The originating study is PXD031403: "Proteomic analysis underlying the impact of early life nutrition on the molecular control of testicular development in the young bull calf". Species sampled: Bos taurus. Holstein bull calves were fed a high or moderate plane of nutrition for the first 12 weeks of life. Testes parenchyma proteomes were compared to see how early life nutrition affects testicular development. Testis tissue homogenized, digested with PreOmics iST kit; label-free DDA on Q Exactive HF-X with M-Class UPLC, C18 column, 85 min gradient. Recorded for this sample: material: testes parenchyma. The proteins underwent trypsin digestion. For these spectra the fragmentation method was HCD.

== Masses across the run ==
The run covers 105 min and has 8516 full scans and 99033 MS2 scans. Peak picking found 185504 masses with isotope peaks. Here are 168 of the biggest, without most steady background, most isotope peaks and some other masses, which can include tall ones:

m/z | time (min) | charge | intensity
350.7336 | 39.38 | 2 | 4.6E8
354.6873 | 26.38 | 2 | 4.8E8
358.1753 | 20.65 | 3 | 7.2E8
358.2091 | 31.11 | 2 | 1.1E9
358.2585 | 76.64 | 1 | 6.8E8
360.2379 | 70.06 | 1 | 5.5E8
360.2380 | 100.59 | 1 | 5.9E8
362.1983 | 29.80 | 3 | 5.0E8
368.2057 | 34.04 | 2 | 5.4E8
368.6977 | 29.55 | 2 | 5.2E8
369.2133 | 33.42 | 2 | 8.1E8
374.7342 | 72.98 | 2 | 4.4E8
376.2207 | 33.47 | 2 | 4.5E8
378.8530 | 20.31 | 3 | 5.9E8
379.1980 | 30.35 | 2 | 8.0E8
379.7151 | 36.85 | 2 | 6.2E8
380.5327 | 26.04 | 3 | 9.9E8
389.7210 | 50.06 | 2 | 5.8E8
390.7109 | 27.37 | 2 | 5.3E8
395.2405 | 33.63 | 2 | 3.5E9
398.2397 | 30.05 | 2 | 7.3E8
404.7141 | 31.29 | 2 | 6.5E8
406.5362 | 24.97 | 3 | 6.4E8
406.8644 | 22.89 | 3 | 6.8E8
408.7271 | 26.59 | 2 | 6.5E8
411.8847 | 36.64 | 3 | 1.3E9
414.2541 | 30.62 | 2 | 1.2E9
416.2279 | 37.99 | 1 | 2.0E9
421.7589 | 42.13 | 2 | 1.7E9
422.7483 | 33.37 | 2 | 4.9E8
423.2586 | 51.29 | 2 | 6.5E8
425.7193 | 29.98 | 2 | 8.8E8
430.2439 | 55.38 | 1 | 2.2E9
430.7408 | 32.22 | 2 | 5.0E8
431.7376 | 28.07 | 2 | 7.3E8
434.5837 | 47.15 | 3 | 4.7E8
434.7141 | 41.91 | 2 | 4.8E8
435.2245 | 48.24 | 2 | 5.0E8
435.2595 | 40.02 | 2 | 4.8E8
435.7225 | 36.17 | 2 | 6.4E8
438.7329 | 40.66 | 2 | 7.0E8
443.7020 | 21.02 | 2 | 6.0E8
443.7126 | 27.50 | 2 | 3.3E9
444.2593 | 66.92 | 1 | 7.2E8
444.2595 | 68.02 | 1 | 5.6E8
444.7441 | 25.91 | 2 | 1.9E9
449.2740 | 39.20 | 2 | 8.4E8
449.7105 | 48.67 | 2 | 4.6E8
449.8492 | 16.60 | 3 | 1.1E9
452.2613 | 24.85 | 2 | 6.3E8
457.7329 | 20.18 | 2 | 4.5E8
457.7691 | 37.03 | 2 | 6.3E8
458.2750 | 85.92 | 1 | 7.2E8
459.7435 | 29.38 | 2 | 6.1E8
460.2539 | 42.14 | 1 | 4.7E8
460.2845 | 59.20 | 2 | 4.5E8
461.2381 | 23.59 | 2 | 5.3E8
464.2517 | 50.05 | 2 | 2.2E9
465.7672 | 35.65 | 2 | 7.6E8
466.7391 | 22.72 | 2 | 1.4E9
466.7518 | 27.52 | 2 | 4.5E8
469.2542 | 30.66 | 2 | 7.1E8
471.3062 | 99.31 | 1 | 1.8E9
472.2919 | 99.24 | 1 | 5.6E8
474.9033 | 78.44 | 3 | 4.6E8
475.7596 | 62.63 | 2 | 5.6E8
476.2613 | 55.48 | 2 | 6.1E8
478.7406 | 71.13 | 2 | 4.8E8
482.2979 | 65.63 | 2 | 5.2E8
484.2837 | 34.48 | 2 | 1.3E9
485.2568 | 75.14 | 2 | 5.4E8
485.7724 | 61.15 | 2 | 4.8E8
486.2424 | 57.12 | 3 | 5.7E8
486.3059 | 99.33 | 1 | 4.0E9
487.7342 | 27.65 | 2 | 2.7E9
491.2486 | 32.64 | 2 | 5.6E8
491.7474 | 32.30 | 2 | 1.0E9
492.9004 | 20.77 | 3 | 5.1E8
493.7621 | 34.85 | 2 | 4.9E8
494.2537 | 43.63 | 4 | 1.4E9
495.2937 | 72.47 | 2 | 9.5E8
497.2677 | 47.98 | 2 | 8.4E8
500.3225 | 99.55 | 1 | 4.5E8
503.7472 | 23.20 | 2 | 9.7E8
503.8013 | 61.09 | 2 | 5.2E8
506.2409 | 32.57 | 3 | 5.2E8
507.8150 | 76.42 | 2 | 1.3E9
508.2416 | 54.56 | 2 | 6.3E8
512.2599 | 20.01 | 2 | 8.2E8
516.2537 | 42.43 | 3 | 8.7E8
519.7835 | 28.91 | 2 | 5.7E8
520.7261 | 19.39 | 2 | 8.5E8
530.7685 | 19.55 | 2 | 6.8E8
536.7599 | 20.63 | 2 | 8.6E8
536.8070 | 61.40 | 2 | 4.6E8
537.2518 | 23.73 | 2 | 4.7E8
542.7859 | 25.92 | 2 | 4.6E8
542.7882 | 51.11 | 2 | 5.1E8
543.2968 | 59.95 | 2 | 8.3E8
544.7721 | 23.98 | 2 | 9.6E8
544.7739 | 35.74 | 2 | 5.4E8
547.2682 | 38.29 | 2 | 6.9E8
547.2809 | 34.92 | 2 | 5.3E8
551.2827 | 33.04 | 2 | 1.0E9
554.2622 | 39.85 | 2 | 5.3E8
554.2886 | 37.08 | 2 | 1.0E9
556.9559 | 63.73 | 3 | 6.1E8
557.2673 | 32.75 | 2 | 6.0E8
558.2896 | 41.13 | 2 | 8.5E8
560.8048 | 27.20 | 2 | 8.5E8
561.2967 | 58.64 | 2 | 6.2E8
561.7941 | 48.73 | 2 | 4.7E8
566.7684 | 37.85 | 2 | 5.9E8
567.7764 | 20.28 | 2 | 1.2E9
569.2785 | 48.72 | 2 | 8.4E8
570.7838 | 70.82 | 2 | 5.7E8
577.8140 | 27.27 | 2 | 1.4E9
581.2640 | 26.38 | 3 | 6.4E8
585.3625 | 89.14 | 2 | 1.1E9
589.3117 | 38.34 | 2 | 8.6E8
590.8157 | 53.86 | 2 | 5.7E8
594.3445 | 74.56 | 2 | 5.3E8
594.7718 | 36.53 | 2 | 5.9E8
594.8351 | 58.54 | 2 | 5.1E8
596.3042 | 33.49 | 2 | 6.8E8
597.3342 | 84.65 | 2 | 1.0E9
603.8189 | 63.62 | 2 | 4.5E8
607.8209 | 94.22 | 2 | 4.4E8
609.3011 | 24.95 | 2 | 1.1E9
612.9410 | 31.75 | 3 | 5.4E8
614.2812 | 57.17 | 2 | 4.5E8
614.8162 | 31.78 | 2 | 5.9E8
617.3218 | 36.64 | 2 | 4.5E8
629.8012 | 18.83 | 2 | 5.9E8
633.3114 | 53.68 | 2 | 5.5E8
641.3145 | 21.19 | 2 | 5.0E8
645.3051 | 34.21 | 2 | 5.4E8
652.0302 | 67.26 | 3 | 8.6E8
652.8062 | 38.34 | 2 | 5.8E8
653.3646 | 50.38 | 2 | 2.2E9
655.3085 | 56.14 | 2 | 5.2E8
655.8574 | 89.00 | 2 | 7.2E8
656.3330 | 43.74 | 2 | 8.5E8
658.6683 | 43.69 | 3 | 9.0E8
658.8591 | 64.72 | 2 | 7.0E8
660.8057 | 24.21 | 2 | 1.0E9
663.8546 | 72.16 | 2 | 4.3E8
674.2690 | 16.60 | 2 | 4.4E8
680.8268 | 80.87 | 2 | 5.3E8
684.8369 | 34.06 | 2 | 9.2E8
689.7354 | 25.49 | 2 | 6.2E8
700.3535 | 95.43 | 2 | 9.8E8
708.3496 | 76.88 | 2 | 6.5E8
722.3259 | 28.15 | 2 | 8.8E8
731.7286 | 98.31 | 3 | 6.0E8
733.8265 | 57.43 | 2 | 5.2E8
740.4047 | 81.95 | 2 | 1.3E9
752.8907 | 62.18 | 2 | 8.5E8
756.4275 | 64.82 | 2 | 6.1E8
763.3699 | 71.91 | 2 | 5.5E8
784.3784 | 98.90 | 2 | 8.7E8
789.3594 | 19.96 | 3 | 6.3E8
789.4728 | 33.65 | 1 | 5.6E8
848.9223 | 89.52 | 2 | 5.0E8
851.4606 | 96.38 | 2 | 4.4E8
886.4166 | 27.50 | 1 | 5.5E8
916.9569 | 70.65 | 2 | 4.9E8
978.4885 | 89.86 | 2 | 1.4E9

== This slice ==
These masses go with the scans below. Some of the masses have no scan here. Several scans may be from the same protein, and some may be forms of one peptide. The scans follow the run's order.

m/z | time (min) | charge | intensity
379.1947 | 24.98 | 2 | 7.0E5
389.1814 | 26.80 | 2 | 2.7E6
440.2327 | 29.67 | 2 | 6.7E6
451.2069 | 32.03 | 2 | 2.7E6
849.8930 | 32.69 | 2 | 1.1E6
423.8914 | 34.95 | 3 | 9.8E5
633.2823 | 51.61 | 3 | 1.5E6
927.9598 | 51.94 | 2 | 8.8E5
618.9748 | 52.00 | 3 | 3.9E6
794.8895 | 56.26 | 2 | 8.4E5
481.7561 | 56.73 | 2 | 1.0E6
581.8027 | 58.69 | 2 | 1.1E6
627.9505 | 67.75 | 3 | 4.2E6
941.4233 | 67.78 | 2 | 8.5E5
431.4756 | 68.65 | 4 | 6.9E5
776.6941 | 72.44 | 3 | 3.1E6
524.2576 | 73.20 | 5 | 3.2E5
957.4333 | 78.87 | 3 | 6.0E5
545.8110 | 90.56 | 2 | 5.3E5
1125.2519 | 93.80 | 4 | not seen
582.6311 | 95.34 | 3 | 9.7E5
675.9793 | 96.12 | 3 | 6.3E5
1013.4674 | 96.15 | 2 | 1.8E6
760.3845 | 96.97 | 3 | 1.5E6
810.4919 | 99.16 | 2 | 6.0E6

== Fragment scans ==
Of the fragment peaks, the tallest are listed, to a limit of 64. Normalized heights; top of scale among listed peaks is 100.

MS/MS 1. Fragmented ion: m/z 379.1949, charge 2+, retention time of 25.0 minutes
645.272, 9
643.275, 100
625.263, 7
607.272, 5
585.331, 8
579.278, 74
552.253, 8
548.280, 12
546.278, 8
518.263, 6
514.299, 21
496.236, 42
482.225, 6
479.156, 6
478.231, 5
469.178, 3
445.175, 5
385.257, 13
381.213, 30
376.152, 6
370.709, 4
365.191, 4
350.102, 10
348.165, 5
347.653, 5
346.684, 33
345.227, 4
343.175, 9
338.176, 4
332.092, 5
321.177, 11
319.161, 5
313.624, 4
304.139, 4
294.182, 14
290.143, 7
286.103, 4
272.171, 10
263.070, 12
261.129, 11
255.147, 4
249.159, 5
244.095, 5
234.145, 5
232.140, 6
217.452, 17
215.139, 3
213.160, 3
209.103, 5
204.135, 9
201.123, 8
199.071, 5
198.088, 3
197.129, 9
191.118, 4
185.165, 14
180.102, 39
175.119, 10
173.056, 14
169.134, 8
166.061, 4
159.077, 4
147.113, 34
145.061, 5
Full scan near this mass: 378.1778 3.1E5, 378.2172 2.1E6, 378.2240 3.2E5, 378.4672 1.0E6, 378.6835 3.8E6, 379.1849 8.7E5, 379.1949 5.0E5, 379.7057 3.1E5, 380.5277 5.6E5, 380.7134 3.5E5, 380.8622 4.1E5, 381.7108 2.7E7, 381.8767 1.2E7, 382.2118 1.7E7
Peaks accounted for: 175.119 -> y1, 272.171 -> y2, 385.257 -> y3, 514.299 -> y4, 585.331 -> y5, 173.056 -> b2, 244.095 -> b3, 255.147 -> y2-NH3, 145.061 -> a2
Proposed peptide: DGAELPR
Confidence: 0.90
From: NF-kappa-B inhibitor-interacting Ras-like protein 2 (NKIRAS2, A0AAA9TDZ2)

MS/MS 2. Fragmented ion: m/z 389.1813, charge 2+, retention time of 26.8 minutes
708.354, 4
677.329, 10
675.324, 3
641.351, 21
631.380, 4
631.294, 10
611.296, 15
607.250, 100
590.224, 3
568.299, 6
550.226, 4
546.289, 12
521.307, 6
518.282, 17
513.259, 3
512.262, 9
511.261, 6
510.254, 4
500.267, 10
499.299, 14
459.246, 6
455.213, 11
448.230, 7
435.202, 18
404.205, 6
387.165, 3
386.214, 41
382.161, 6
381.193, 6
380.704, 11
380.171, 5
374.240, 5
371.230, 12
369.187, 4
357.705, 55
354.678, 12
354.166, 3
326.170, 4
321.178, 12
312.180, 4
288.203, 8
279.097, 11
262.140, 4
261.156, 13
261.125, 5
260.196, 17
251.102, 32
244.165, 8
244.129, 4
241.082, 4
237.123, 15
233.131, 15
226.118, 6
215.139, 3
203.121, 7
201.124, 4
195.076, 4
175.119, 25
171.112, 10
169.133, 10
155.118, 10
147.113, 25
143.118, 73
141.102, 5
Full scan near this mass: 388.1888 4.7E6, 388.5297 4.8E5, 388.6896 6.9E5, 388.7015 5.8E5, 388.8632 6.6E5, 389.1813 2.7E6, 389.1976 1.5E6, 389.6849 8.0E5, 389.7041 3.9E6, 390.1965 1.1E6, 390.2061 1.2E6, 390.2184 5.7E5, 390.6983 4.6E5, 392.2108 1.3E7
Peaks accounted for: 147.113 -> y1, 550.226 -> y4, 607.250 -> y5, 171.112 -> b2, 590.224 -> y5-NH3, 143.118 -> a2, 380.171 -> precursor-H2O(2+)
Proposed peptide: LGGENC(+57.02)K
Confidence: 0.80
Lower-ranked matches: other 0.20
From: Dual serine/threonine and tyrosine protein kinase (DSTYK, Q4TVR5), if the peptide is right

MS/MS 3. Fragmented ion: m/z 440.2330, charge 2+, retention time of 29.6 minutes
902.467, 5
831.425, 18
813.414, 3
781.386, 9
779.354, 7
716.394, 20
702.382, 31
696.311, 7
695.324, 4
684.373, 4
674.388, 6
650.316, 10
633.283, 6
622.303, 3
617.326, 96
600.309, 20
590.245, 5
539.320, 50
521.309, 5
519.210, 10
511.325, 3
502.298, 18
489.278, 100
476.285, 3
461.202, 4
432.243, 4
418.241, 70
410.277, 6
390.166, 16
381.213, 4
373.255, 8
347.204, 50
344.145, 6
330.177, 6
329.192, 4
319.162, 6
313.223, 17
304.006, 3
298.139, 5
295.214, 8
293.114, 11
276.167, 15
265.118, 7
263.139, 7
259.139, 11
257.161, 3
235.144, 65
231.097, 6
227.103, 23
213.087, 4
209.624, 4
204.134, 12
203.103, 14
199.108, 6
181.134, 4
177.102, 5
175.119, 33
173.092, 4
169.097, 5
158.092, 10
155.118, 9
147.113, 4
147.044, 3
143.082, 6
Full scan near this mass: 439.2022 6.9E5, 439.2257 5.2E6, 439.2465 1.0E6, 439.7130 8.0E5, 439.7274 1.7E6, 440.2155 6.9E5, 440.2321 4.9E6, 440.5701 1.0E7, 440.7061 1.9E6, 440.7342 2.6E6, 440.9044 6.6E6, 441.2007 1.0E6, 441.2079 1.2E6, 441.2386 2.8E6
Peaks accounted for: 175.119 -> y1, 373.255 -> y3, 502.298 -> y4, 617.326 -> y5, 716.394 -> y6, 263.139 -> b2, 158.092 -> y1-NH3, 257.161 -> y2-NH3, 235.144 -> a2, 344.145 -> internal VDE
Proposed peptide: YVDEVVR
Confidence: 0.99
From: choline-phosphate cytidylyltransferase (PCYT1A, Q2KIR5)

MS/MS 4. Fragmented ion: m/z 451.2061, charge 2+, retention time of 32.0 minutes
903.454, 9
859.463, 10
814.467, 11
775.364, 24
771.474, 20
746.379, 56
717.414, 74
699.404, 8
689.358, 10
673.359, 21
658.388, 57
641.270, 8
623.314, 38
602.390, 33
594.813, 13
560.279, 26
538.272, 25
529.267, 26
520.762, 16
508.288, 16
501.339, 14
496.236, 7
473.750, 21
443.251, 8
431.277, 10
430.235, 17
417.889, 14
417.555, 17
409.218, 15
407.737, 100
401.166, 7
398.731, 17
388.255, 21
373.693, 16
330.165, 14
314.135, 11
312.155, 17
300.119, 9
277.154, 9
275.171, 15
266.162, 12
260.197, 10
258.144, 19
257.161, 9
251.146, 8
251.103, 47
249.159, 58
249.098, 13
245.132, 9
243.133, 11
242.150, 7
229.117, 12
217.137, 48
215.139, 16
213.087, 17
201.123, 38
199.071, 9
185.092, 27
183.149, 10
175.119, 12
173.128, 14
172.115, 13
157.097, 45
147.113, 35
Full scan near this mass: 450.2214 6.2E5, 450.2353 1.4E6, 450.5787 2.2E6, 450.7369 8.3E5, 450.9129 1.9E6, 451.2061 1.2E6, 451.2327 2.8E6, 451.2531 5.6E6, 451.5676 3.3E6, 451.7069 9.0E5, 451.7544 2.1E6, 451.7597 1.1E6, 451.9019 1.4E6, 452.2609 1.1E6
Peaks accounted for: 175.119 -> y1, 409.218 -> y3, 508.288 -> y4, 623.314 -> y5, 251.103 -> a2
Proposed peptide: DYDVYAR
Confidence: 0.90
From: choline-phosphate cytidylyltransferase (PCYT1A, Q2KIR5)

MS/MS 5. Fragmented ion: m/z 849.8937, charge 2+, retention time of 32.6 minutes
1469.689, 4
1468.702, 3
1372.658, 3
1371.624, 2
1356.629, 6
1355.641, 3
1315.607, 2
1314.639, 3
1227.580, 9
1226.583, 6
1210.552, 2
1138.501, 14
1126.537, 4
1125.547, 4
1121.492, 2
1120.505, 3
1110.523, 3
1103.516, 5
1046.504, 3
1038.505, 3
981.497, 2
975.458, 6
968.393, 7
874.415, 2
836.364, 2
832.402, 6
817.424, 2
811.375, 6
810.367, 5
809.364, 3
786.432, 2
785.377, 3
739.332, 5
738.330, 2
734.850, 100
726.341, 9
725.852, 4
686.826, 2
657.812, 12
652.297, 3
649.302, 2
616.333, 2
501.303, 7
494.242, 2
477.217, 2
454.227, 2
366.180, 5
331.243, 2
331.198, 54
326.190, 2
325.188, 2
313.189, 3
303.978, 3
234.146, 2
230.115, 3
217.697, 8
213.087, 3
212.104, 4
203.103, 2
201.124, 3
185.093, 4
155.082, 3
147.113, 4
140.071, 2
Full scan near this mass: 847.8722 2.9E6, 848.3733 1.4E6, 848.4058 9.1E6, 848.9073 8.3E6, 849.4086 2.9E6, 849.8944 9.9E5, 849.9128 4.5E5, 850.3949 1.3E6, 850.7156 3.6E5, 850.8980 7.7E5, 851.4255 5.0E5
Peaks accounted for: 147.113 -> y1, 234.146 -> y2, 331.198 -> y3, 501.303 -> y5, 616.333 -> y6, 874.415 -> y8, 975.458 -> y9, 1046.504 -> y10, 1103.516 -> y11, 1314.639 -> y13, 657.812 -> y13(2+), 1371.624 -> y14, 1468.702 -> y15, 734.850 -> y15(2+), 785.377 -> y16(2+), 313.189 -> y3-H2O, 649.302 -> y13-NH3(2+), 725.852 -> y15-H2O(2+), 726.341 -> y15-NH3(2+), 213.087 -> b2-H2O, 203.103 -> a2, 155.082 -> internal PG, 185.093 -> internal PS, 212.104 -> internal PN, 230.115 -> internal GAT, 366.180 -> internal PGPN
Proposed peptide: ETPGPNGATEEDGIPSK
Confidence: 0.99
From: choline-phosphate cytidylyltransferase (PCYT1A, Q2KIR5)

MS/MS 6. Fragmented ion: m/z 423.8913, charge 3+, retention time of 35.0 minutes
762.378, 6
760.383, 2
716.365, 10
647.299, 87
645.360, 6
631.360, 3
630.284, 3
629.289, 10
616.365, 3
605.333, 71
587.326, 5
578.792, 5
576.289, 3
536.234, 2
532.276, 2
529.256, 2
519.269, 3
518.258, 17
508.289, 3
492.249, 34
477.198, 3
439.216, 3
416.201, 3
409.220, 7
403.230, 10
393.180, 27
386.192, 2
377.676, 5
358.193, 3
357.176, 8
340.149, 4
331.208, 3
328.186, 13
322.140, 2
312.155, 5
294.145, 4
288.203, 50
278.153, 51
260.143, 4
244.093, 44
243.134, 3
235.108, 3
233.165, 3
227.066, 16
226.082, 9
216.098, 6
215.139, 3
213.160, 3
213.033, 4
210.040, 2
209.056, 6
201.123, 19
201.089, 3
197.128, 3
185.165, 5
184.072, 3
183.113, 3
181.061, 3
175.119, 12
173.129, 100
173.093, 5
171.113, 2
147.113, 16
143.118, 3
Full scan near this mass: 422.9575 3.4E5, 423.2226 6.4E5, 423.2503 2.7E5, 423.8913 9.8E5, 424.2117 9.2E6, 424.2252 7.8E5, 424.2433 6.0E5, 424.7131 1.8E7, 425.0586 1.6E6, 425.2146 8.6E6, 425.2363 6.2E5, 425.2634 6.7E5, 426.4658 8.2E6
Relative to scan 4, the neutral mass is about 368.25 Da heavier. Shared peaks include scan 4's y1, y3 and y4.
Peaks accounted for: 175.119 -> y1, 409.220 -> y3, 508.289 -> y4, 529.256 -> y8(2+), 578.792 -> y9(2+), 213.160 -> b2, 762.378 -> b6, 185.165 -> a2
Proposed peptide: IVRDYDVYAR
Confidence: 0.90
From: choline-phosphate cytidylyltransferase (PCYT1A, Q2KIR5)
Probably co-isolated: DQLVDMK [z=2] - 147.113 -> y1, 244.093 -> b2, 278.153 -> y2, 357.176 -> b3, 393.180 -> y3, 492.249 -> y4, 605.333 -> y5

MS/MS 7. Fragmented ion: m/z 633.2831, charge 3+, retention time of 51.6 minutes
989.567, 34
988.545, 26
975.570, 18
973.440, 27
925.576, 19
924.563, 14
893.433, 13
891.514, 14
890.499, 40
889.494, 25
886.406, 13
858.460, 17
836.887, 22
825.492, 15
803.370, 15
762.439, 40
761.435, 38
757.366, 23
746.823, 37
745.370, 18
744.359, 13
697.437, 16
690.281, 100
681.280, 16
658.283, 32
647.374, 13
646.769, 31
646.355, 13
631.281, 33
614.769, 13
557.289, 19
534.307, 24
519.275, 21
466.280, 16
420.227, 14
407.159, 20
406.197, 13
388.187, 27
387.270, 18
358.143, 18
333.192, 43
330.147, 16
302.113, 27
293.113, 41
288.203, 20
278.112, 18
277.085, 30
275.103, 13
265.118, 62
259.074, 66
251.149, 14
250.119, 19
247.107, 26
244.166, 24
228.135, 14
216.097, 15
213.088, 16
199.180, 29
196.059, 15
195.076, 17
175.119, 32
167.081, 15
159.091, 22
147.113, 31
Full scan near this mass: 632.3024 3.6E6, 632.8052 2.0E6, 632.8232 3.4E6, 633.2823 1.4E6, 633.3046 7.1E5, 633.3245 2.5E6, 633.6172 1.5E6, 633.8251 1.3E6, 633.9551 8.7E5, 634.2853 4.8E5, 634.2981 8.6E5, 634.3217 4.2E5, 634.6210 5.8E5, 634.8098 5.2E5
Peaks accounted for: 147.113 -> y1, 420.227 -> y3, 557.289 -> y4, 757.366 -> y6, 886.406 -> y7, 973.440 -> y8, 646.769 -> y11(2+), 690.281 -> y12(2+), 746.823 -> y13(2+), 803.370 -> y14(2+), 293.113 -> b2, 406.197 -> b3, 614.769 -> y11-CH4SO(2+), 658.283 -> y12-CH4SO(2+), 681.280 -> y12-H2O(2+), 275.103 -> b2-H2O, 388.187 -> b3-H2O, 265.118 -> a2
Proposed peptide: EYLLSGDM(+15.99)SEAEHC(+57.02)LK
Confidence: 0.99
From: Programmed cell death protein 4 (PDCD4, A4IFD1)
Probably co-isolated: EM(+15.99)VQNLM(+15.99)VLR [z=2] - 175.119 -> y1, 277.085 -> b2, 288.203 -> y2, 387.270 -> y3, 534.307 -> y4, 761.435 -> y6, 889.494 -> y7

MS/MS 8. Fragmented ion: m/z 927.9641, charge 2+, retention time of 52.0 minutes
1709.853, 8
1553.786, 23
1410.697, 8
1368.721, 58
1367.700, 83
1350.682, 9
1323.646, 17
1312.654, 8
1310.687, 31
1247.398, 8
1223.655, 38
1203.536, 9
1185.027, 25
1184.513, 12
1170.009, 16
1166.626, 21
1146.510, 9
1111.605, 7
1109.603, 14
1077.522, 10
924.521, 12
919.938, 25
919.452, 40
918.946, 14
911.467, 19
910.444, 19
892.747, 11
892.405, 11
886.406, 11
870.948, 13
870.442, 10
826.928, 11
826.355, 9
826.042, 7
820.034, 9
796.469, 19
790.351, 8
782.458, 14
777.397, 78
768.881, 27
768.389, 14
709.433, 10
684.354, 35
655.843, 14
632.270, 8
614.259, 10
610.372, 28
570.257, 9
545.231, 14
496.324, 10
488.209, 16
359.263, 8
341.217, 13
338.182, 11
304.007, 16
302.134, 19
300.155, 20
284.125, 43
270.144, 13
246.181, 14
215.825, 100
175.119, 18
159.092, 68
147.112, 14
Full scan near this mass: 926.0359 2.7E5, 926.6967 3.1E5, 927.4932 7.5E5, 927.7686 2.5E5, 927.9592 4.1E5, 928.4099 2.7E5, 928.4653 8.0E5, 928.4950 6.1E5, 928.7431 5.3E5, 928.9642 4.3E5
Peaks accounted for: 147.112 -> y1, 246.181 -> y2, 359.263 -> y3, 496.324 -> y4, 610.372 -> y5, 709.433 -> y6, 796.469 -> y7, 924.521 -> y8, 1109.603 -> y10, 1166.626 -> y11, 1223.655 -> y12, 1310.687 -> y13, 655.843 -> y13(2+), 1367.700 -> y14, 684.354 -> y14(2+), 1553.786 -> y15, 777.397 -> y15(2+), 826.928 -> y16(2+), 870.442 -> y17(2+), 302.134 -> b3, 488.209 -> b4, 545.231 -> b5, 632.270 -> b6, 1350.682 -> y14-NH3, 768.389 -> y15-H2O(2+), 768.881 -> y15-NH3(2+), 284.125 -> b3-H2O, 614.259 -> b6-H2O, 918.946 -> precursor-H2O(2+), 919.452 -> precursor-NH3(2+), 159.092 -> imm. W, 870.948 -> y17(2+) 13C
Proposed peptide: DSVWGSGGGQQSVNHLVK
Confidence: 0.90
From: Programmed cell death protein 4 (PDCD4, A4IFD1)

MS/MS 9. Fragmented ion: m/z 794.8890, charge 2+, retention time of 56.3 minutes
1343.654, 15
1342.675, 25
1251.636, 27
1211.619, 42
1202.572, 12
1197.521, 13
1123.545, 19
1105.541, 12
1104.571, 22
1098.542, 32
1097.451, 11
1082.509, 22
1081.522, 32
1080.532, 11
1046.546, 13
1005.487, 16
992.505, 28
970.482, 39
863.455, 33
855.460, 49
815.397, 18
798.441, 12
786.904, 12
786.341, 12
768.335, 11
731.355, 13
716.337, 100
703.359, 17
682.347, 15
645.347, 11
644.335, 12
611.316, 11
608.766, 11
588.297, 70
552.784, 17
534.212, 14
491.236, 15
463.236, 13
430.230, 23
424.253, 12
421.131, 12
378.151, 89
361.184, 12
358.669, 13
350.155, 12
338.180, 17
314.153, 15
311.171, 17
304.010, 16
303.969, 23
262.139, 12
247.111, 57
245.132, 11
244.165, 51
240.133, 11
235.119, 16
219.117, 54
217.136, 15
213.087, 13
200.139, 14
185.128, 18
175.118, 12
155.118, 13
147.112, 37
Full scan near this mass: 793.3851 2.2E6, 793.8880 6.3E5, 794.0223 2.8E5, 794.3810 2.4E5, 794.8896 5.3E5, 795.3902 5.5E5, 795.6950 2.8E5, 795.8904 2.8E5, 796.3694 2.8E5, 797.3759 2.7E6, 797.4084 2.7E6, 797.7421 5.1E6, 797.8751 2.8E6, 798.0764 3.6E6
Peaks accounted for: 147.112 -> y1, 262.139 -> y2, 588.297 -> y6, 798.441 -> y8, 855.460 -> y9, 970.482 -> y10, 1211.619 -> y12, 1342.675 -> y13, 247.111 -> b2, 378.151 -> b3, 491.236 -> b4, 1098.542 -> b10, 314.153 -> b3-CH4SO, 1080.532 -> b10-H2O, 1081.522 -> b10-NH3, 219.117 -> a2, 350.155 -> a3, 217.136 -> internal MI-CO, 245.132 -> internal MI
Proposed peptide: M(+15.99)VMIQDGPLPTGADK
Confidence: 0.99
From: FUBP3 protein (FUBP3, A6QP83)

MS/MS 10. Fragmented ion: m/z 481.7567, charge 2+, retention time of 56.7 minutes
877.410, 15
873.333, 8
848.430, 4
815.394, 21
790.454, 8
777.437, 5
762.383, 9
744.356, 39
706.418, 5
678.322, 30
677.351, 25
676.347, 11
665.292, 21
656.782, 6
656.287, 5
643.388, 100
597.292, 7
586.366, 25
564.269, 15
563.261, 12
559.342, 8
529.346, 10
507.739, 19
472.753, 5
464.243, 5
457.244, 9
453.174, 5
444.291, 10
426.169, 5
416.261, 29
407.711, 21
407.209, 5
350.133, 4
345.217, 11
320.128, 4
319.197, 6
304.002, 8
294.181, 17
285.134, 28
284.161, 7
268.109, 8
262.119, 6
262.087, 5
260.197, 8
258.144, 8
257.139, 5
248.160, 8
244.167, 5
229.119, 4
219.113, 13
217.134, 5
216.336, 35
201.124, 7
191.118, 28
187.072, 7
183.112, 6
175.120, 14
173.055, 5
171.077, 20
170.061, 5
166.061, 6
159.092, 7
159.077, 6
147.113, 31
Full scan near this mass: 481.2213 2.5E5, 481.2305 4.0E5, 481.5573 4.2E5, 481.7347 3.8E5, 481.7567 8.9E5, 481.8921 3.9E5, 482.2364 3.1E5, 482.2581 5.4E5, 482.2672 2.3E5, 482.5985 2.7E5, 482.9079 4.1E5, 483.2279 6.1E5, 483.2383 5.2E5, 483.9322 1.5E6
Peaks accounted for: 175.120 -> y1, 416.261 -> y4, 529.346 -> y5, 586.366 -> y6, 643.388 -> y7, 790.454 -> y8, 173.055 -> b2, 472.753 -> precursor-H2O(2+), 262.119 -> internal GFG
Proposed peptide: DGFGGLAVAR
Confidence: 0.99
From: FUBP3 protein (FUBP3, A6QP83)

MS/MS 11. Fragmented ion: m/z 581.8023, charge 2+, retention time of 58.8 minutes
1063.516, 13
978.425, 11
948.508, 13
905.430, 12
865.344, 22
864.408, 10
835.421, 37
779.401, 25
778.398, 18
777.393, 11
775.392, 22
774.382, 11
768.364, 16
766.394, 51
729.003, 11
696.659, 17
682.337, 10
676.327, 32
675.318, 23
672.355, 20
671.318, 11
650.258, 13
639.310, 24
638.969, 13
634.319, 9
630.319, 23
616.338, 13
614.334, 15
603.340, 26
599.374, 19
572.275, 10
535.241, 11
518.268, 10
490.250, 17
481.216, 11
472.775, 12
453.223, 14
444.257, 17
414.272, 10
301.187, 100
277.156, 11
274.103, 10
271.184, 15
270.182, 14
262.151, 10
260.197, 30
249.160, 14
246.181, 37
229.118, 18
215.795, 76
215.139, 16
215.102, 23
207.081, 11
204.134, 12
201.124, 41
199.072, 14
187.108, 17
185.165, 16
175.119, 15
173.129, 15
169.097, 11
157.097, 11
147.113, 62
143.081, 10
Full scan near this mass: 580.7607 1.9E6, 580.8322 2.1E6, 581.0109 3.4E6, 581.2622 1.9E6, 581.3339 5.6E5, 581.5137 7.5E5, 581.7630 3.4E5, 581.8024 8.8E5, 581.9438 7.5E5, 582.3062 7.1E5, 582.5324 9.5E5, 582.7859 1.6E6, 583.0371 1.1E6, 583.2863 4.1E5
Peaks accounted for: 147.113 -> y1, 204.134 -> y2, 301.187 -> y3, 414.272 -> y4, 672.355 -> y6, 835.421 -> y7, 948.508 -> y8, 1063.516 -> y9, 215.102 -> b2, 187.108 -> a2, 535.241 -> internal IYEE
Proposed peptide: VDIYEEIPGK
Confidence: 0.99
From: FYN-binding protein 2 (FYB2, F1MCE3)

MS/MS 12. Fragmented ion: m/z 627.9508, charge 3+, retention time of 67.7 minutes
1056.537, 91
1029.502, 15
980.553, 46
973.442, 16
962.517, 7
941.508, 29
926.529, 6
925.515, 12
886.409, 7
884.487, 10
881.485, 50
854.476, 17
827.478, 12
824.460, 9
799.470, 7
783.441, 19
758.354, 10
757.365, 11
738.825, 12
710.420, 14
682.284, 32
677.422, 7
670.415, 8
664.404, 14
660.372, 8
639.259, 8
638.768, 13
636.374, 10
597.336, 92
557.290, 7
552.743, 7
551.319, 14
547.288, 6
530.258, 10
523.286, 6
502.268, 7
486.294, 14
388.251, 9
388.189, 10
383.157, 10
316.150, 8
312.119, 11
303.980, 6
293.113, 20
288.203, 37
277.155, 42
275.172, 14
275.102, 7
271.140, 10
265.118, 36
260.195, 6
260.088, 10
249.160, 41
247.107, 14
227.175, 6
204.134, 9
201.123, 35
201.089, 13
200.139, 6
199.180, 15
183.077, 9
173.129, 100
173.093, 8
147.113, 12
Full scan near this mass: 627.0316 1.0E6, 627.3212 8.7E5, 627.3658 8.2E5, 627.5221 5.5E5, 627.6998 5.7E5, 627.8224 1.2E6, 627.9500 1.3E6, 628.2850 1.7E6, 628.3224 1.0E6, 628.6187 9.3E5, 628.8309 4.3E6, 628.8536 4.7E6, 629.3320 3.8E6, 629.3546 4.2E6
Compared with scan 7, the neutral mass is about 16.00 Da lighter. Recurring here: scan 7's b2, y1, y4, y6, y7 and y8. Shifted by that mass, divided by the ion's charge: scan 7's y11(2+) to 638.768, y12(2+) to 682.284, y13(2+) to 738.825.
Peaks accounted for: 147.113 -> y1, 260.195 -> y2, 557.290 -> y4, 757.365 -> y6, 886.409 -> y7, 973.442 -> y8, 552.743 -> y9(2+), 638.768 -> y11(2+), 682.284 -> y12(2+), 738.825 -> y13(2+), 293.113 -> b2, 275.102 -> b2-H2O, 388.189 -> b3-H2O, 265.118 -> a2
Proposed peptide: EYLLSGDMSEAEHC(+57.02)LK
Confidence: 0.99
From: Programmed cell death protein 4 (PDCD4, A4IFD1)
Probably co-isolated: IYVGNLPPDIR [z=2] - 277.155 -> b2, 288.203 -> y2, 547.288 -> b5, 597.336 -> y5, 660.372 -> b6, 710.420 -> y6, 824.460 -> y7, 854.476 -> b8, 881.485 -> y8, 980.553 -> y9

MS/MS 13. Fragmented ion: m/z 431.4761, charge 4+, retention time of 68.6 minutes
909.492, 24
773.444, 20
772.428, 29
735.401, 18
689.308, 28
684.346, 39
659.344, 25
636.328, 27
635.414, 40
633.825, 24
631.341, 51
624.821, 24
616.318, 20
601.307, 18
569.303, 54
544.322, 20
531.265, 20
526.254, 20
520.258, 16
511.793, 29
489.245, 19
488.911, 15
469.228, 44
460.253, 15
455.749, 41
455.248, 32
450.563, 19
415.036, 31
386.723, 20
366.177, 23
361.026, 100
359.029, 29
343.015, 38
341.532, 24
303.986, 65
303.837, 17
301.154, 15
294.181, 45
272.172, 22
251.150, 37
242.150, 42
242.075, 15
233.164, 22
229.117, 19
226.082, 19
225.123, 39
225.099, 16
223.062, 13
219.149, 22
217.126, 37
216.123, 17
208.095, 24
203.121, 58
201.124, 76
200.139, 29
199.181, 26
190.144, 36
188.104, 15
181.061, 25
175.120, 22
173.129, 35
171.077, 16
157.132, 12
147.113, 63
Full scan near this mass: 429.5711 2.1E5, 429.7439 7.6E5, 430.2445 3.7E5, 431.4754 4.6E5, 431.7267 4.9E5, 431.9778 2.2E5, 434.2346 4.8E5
Peaks accounted for: 147.113 -> y1, 294.181 -> y2, 544.322 -> y4, 659.344 -> y5, 772.428 -> y6, 386.723 -> y6(2+), 909.492 -> y7, 455.248 -> y7(2+), 303.837 -> y7(3+), 511.793 -> y8(2+), 341.532 -> y8(3+), 569.303 -> y9(2+), 633.825 -> y10(2+), 684.346 -> y11(2+), 242.150 -> b2, 526.254 -> b13(3+), 624.821 -> y10-H2O(2+), 225.123 -> b2-NH3, 366.177 -> internal DLH
Proposed peptide: LQNTEDLHLDHLFK
Confidence: 0.99
From: FYN-binding protein 2 (FYB2, F1MCE3)

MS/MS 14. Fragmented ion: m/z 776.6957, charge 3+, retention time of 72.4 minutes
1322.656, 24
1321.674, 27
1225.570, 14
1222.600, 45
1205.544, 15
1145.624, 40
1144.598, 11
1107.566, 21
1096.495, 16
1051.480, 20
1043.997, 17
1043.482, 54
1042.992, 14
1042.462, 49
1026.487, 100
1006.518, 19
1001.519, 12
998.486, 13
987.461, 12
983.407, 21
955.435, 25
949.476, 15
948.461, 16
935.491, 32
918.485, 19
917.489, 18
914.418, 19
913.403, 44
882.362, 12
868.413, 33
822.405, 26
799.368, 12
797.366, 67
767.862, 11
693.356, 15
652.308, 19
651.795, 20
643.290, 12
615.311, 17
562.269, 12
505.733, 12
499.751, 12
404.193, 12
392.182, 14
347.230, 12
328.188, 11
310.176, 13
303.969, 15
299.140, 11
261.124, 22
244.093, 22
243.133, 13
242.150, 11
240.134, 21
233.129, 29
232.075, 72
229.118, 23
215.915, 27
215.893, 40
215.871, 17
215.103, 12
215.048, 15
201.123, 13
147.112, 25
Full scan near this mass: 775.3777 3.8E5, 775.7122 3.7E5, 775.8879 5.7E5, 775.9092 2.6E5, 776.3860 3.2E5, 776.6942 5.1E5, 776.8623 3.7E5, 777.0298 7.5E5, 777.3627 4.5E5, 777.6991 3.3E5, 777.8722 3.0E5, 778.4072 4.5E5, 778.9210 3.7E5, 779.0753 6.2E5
Peaks accounted for: 147.112 -> y1, 310.176 -> y2, 797.366 -> y7, 955.435 -> y9, 1042.462 -> y10, 651.795 -> y12(2+), 229.118 -> b2, 913.403 -> b8, 1026.487 -> b9, 562.269 -> b10(2+), 201.123 -> a2, 998.486 -> a9, 392.182 -> internal DIY
Proposed peptide: IDFVAHDDIPYSSAGSDDIYK
Confidence: 0.98
From: a variant or close relative of choline-phosphate cytidylyltransferase (PCYT1A, Q2KIR5)
Probably co-isolated: AC(+57.02)VDTALENMTSLK [z=2] - 232.075 -> b2, 347.230 -> y3, 693.356 -> y6, 822.405 -> y7, 935.491 -> y8, 1006.518 -> y9, 1107.566 -> y10, 1222.600 -> y11

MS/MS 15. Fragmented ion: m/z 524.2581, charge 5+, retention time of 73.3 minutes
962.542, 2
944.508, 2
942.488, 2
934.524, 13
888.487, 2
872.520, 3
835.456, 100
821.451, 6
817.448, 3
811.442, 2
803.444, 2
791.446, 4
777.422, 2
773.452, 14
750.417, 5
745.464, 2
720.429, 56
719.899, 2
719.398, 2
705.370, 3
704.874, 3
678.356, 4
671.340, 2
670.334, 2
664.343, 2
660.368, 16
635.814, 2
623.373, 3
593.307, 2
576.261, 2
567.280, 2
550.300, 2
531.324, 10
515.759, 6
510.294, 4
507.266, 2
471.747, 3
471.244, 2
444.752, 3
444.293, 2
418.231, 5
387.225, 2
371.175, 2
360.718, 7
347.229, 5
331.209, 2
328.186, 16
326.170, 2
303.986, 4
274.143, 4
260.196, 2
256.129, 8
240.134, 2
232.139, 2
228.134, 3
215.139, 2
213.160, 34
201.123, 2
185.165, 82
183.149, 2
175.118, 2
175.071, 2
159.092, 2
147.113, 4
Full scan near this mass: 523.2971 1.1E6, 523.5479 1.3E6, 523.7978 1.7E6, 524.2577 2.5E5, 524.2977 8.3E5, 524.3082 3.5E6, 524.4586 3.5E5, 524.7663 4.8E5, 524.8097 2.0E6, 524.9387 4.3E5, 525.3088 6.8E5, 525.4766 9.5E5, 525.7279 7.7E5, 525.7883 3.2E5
Peaks accounted for: no ion series assigned
Proposed peptide: unknown
A peptide near this m/z would explain some peaks: LVDPLYSIK [z=2] - 147.113 -> y1, 213.160 -> b2, 260.196 -> y2, 328.186 -> b3, 347.229 -> y3, 510.294 -> y4, 623.373 -> y5, 720.429 -> y6, 835.456 -> y7, 934.524 -> y8

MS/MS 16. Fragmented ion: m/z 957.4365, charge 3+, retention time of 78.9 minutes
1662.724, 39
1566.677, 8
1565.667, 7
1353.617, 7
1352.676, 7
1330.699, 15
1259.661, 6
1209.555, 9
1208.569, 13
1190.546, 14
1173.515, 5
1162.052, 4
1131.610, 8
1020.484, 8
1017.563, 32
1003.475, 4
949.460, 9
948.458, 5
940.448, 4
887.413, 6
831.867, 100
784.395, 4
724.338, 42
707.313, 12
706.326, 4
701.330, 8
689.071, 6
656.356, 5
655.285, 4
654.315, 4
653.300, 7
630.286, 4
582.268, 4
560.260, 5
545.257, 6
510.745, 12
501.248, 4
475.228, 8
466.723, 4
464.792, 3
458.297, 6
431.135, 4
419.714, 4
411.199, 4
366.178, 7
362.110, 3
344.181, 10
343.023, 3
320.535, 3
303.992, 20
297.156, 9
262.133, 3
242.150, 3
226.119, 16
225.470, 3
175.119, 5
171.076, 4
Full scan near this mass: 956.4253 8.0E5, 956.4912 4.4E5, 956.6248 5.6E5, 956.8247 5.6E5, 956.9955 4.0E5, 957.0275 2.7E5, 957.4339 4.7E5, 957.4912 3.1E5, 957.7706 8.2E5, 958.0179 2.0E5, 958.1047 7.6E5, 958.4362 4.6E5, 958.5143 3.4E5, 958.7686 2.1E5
Peaks accounted for: 175.119 -> y1, 501.248 -> y3, 630.286 -> y4, 701.330 -> y5, 887.413 -> y6, 1190.546 -> y9, 1353.617 -> y10, 1565.667 -> y12, 1662.724 -> y13, 831.867 -> y13(2+), 582.268 -> b6, 653.300 -> b7, 724.338 -> b8, 411.199 -> b9(2+), 949.460 -> b10, 475.228 -> b10(2+), 1020.484 -> b11, 510.745 -> b11(2+), 1208.569 -> b13, 940.448 -> y7-H2O, 1173.515 -> y9-NH3, 706.326 -> b8-H2O, 707.313 -> b8-NH3, 466.723 -> b10-NH3(2+), 1003.475 -> b11-NH3, 545.257 -> b12-H2O(2+), 226.119 -> internal PQ, 297.156 -> internal APQ, 1566.677 -> y12 13C
Proposed peptide: QSHAASAAPQASTPPDYTMAWAEYYR
Confidence: 0.99
From: FUBP3 protein (FUBP3, A6QP83)

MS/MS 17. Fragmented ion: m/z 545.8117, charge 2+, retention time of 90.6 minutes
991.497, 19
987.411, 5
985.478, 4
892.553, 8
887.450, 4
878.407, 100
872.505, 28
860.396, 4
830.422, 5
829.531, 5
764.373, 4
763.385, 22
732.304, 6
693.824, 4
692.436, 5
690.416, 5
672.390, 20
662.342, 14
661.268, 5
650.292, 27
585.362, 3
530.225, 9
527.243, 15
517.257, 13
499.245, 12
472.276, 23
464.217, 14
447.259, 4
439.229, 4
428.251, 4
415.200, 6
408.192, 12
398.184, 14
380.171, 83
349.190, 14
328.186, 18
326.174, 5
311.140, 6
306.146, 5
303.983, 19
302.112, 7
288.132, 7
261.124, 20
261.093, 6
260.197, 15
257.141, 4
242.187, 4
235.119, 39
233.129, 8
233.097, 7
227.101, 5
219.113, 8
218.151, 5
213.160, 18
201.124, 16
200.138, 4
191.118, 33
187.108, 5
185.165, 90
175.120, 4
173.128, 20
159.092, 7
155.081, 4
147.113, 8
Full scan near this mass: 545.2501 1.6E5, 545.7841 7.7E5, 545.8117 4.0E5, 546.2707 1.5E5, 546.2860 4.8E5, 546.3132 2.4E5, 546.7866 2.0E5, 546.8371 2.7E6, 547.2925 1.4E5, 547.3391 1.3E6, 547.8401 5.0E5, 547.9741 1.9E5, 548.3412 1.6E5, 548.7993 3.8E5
Peaks accounted for: 147.113 -> y1, 260.197 -> y2, 472.276 -> y4, 585.362 -> y5, 672.390 -> y6, 872.505 -> y8, 219.113 -> b2, 306.146 -> b3, 242.187 -> y2-H2O, 328.186 -> y6-NH3(2+), 428.251 -> y8-NH3(2+), 288.132 -> b3-H2O, 191.118 -> a2
Proposed peptide: AFSLSLPDLK
Confidence: 0.99
From: FYN-binding protein 2 (FYB2, F1MCE3)
Probably co-isolated: VLDLWDMAK [z=2] - 213.160 -> b2, 218.151 -> y2, 349.190 -> y3, 464.217 -> y4, 763.385 -> y6, 878.407 -> y7, 991.497 -> y8

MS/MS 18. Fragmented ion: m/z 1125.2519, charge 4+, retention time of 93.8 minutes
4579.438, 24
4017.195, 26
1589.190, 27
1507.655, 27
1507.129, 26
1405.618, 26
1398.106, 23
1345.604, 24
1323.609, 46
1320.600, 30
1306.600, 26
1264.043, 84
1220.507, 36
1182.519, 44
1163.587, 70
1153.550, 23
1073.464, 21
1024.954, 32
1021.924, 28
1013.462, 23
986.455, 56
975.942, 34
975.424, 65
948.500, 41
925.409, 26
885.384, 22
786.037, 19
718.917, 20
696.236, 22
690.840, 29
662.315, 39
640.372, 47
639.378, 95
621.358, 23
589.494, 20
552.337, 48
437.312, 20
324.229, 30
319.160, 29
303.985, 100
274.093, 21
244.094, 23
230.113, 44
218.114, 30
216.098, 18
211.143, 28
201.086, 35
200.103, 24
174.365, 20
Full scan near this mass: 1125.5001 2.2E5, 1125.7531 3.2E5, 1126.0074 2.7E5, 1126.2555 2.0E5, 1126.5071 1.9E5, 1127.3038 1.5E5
Peaks accounted for: 218.114 -> y2, 319.160 -> y3, 975.424 -> y18(2+), 1024.954 -> y19(2+), 1182.519 -> y21(2+), 1264.043 -> y22(2+), 1320.600 -> y23(2+), 211.143 -> b2, 324.229 -> b3, 437.312 -> b4, 552.337 -> b5, 639.378 -> b6, 948.500 -> b9, 1163.587 -> b11, 1323.609 -> b12, 200.103 -> y2-H2O, 201.086 -> y2-NH3, 621.358 -> b6-H2O, 1306.600 -> b12-NH3, 216.098 -> internal SQ, 230.113 -> internal TQ, 244.094 -> internal DQ
Proposed peptide: LPILDSPPDSQC(+57.02)YEDQIYWEVPGEHEHLAQGSEETETQA
Confidence: 0.85
Lower-ranked matches: PLILDSPPDSQC(+57.02)YEDQIYWEVPGEHEHLAQGSEETETQA 0.05
From: Ammonium transporter Rh type B (RHBG, Q95M77)

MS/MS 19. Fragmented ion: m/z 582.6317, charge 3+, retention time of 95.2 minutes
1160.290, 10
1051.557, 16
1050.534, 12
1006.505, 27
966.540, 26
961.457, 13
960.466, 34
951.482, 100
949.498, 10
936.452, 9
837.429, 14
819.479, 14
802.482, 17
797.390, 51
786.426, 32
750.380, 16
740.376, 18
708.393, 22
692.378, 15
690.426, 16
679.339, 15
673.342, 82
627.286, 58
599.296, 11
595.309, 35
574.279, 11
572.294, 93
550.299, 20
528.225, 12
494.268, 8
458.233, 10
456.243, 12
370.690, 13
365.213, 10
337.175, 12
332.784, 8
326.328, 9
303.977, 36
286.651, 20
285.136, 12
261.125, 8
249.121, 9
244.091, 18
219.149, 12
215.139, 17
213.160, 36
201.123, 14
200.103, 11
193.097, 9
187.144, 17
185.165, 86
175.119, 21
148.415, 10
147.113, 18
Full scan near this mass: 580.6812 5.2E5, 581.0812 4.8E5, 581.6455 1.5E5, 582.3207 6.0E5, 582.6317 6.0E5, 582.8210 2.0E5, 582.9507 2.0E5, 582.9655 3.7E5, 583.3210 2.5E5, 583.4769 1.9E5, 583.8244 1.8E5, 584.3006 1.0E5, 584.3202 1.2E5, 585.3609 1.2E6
Peaks accounted for: 175.119 -> y1, 572.294 -> y4, 286.651 -> y4(2+), 673.342 -> y5, 337.175 -> y5(2+), 786.426 -> y6, 949.498 -> y7, 1006.505 -> y8, 285.136 -> b2, 528.225 -> b5, 627.286 -> b6, 740.376 -> b7, 370.690 -> b7(2+), 797.390 -> b8, 960.466 -> b9, 599.296 -> a6, 244.091 -> internal AGD
Proposed peptide: HFAGDVLGYITPWNR
Confidence: 0.99
From: Chitinase domain-containing protein 1 (CHID1, Q5EAB4)

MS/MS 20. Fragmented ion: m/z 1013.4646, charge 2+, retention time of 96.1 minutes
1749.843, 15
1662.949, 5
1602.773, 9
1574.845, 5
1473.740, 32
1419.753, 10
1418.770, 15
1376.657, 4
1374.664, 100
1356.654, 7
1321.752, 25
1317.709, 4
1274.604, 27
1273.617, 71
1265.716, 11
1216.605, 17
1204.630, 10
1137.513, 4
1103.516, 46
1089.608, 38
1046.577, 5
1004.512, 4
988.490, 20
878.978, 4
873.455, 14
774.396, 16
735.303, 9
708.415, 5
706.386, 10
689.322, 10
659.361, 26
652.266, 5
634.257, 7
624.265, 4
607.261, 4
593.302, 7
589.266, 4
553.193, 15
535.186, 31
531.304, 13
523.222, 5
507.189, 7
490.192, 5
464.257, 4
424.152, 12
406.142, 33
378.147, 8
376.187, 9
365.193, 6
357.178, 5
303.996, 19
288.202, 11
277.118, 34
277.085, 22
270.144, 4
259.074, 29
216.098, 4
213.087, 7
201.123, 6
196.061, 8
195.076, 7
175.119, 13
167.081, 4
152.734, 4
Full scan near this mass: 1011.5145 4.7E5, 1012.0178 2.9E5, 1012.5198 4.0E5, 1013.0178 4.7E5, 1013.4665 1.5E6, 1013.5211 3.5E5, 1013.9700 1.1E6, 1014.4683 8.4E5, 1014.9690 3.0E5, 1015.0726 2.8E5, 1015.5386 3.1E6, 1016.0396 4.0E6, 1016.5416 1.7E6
Peaks accounted for: 175.119 -> y1, 288.202 -> y2, 531.304 -> y4, 659.361 -> y5, 774.396 -> y6, 873.455 -> y7, 988.490 -> y8, 1103.516 -> y9, 1216.605 -> y10, 1273.617 -> y11, 1374.664 -> y12, 1473.740 -> y13, 1602.773 -> y14, 1749.843 -> y15, 277.085 -> b2, 424.152 -> b3, 553.193 -> b4, 652.266 -> b5, 1356.654 -> y12-H2O, 213.087 -> b2-CH4SO, 259.074 -> b2-H2O, 406.142 -> b3-H2O, 535.186 -> b4-H2O, 634.257 -> b5-H2O, 735.303 -> b6-H2O, 624.265 -> a5, 201.123 -> internal VT, 277.118 -> internal FE, 376.187 -> internal FEV, 523.222 -> internal M(+15.99)FEV
Proposed peptide: EM(+15.99)FEVTGLDDVDQGWLR
Confidence: 0.99
From: Chitinase domain-containing protein 1 (CHID1, Q5EAB4)
Probably co-isolated: ESYAGVTLDPQGVYGIISR [z=2] - 1089.608 -> y10, 1204.630 -> y11, 1317.709 -> y12, 1418.770 -> y13, 1574.845 -> y15

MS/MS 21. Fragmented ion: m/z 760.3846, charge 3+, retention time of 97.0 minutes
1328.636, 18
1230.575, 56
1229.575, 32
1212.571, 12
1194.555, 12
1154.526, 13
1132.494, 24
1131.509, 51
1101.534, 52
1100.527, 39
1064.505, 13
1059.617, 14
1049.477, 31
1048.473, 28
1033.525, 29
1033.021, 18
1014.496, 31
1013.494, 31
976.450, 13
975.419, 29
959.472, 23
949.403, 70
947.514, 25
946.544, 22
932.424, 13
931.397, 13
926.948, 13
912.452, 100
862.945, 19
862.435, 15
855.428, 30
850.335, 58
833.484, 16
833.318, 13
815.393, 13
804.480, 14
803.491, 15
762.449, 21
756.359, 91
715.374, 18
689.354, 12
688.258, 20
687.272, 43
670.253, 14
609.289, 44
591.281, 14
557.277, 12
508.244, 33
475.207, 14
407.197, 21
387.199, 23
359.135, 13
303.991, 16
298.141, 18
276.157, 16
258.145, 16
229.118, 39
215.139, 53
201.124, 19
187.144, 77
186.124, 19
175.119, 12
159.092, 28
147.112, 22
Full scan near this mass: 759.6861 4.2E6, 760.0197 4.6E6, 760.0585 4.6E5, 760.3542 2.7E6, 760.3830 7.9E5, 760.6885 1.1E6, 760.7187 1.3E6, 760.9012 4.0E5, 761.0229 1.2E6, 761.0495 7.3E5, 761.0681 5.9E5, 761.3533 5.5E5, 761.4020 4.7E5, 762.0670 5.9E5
Peaks accounted for: 147.112 -> y1, 815.393 -> y7, 975.419 -> y8, 1131.509 -> y10, 1230.575 -> y11, 959.472 -> y17(2+), 215.139 -> b2, 1212.571 -> y11-H2O, 187.144 -> a2
Proposed peptide: TLFPNSYLLVGVC(+57.02)SDDLTHK
Confidence: 0.90
From: a variant or close relative of choline-phosphate cytidylyltransferase (PCYT1A, Q2KIR5)

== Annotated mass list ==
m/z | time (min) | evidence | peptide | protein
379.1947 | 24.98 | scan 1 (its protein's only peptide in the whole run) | DGAELPR | NKIRAS2 (rests on one peptide)
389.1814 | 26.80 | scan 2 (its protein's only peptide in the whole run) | LGGENC(+57.02)K (uncertain) | DSTYK, if the peptide is right (rests on one peptide)
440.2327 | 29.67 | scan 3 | YVDEVVR | PCYT1A
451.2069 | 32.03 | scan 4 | DYDVYAR | PCYT1A
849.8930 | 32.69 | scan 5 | ETPGPNGATEEDGIPSK | PCYT1A
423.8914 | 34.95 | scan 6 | IVRDYDVYAR | PCYT1A
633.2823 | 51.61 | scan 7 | EYLLSGDM(+15.99)SEAEHC(+57.02)LK | PDCD4
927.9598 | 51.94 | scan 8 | DSVWGSGGGQQSVNHLVK | PDCD4
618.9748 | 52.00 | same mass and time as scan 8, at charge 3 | DSVWGSGGGQQSVNHLVK | PDCD4
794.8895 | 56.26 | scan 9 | M(+15.99)VMIQDGPLPTGADK | FUBP3
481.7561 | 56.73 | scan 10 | DGFGGLAVAR | FUBP3
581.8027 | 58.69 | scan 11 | VDIYEEIPGK | FYB2
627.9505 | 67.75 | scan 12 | EYLLSGDMSEAEHC(+57.02)LK | PDCD4
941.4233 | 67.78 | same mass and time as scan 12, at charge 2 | EYLLSGDMSEAEHC(+57.02)LK | PDCD4
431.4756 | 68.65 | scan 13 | LQNTEDLHLDHLFK | FYB2
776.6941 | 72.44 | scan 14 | IDFVAHDDIPYSSAGSDDIYK | a variant or close relative of PCYT1A
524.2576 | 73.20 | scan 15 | unknown | -
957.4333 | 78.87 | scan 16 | QSHAASAAPQASTPPDYTMAWAEYYR | FUBP3
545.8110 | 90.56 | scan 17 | AFSLSLPDLK | FYB2
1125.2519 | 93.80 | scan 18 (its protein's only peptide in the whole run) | LPILDSPPDSQC(+57.02)YEDQIYWEVPGEHEHLAQGSEETETQA | RHBG (rests on one peptide)
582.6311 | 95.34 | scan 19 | HFAGDVLGYITPWNR | CHID1
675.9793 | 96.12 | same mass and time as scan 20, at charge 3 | EM(+15.99)FEVTGLDDVDQGWLR | CHID1
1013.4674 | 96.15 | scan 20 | EM(+15.99)FEVTGLDDVDQGWLR | CHID1
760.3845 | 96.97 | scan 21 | TLFPNSYLLVGVC(+57.02)SDDLTHK | a variant or close relative of PCYT1A
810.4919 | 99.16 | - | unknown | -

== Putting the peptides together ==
- Scans 3, 4, 5, 6, 14 and 21: 6 peptides of choline-phosphate cytidylyltransferase (PCYT1A, Q2KIR5) or of its close relatives.
- Scans 7, 8 and 12: 2 peptides of Programmed cell death protein 4 (PDCD4, A4IFD1). These scans cover residues 312-329 and 337-352 of its 469 residues.
- Scans 9, 10 and 16: 3 peptides of FUBP3 protein (FUBP3, A6QP83). These scans cover residues 196-210, 328-337 and 527-552 of its 572 residues.
- Scans 11, 13 and 17: 3 peptides of FYN-binding protein 2 (FYB2, F1MCE3). These scans cover residues 467-490 and 605-614 of its 756 residues.
- Scans 19 and 20: 2 peptides of Chitinase domain-containing protein 1 (CHID1, Q5EAB4). These scans cover residues 76-90 and 119-135 of its 393 residues.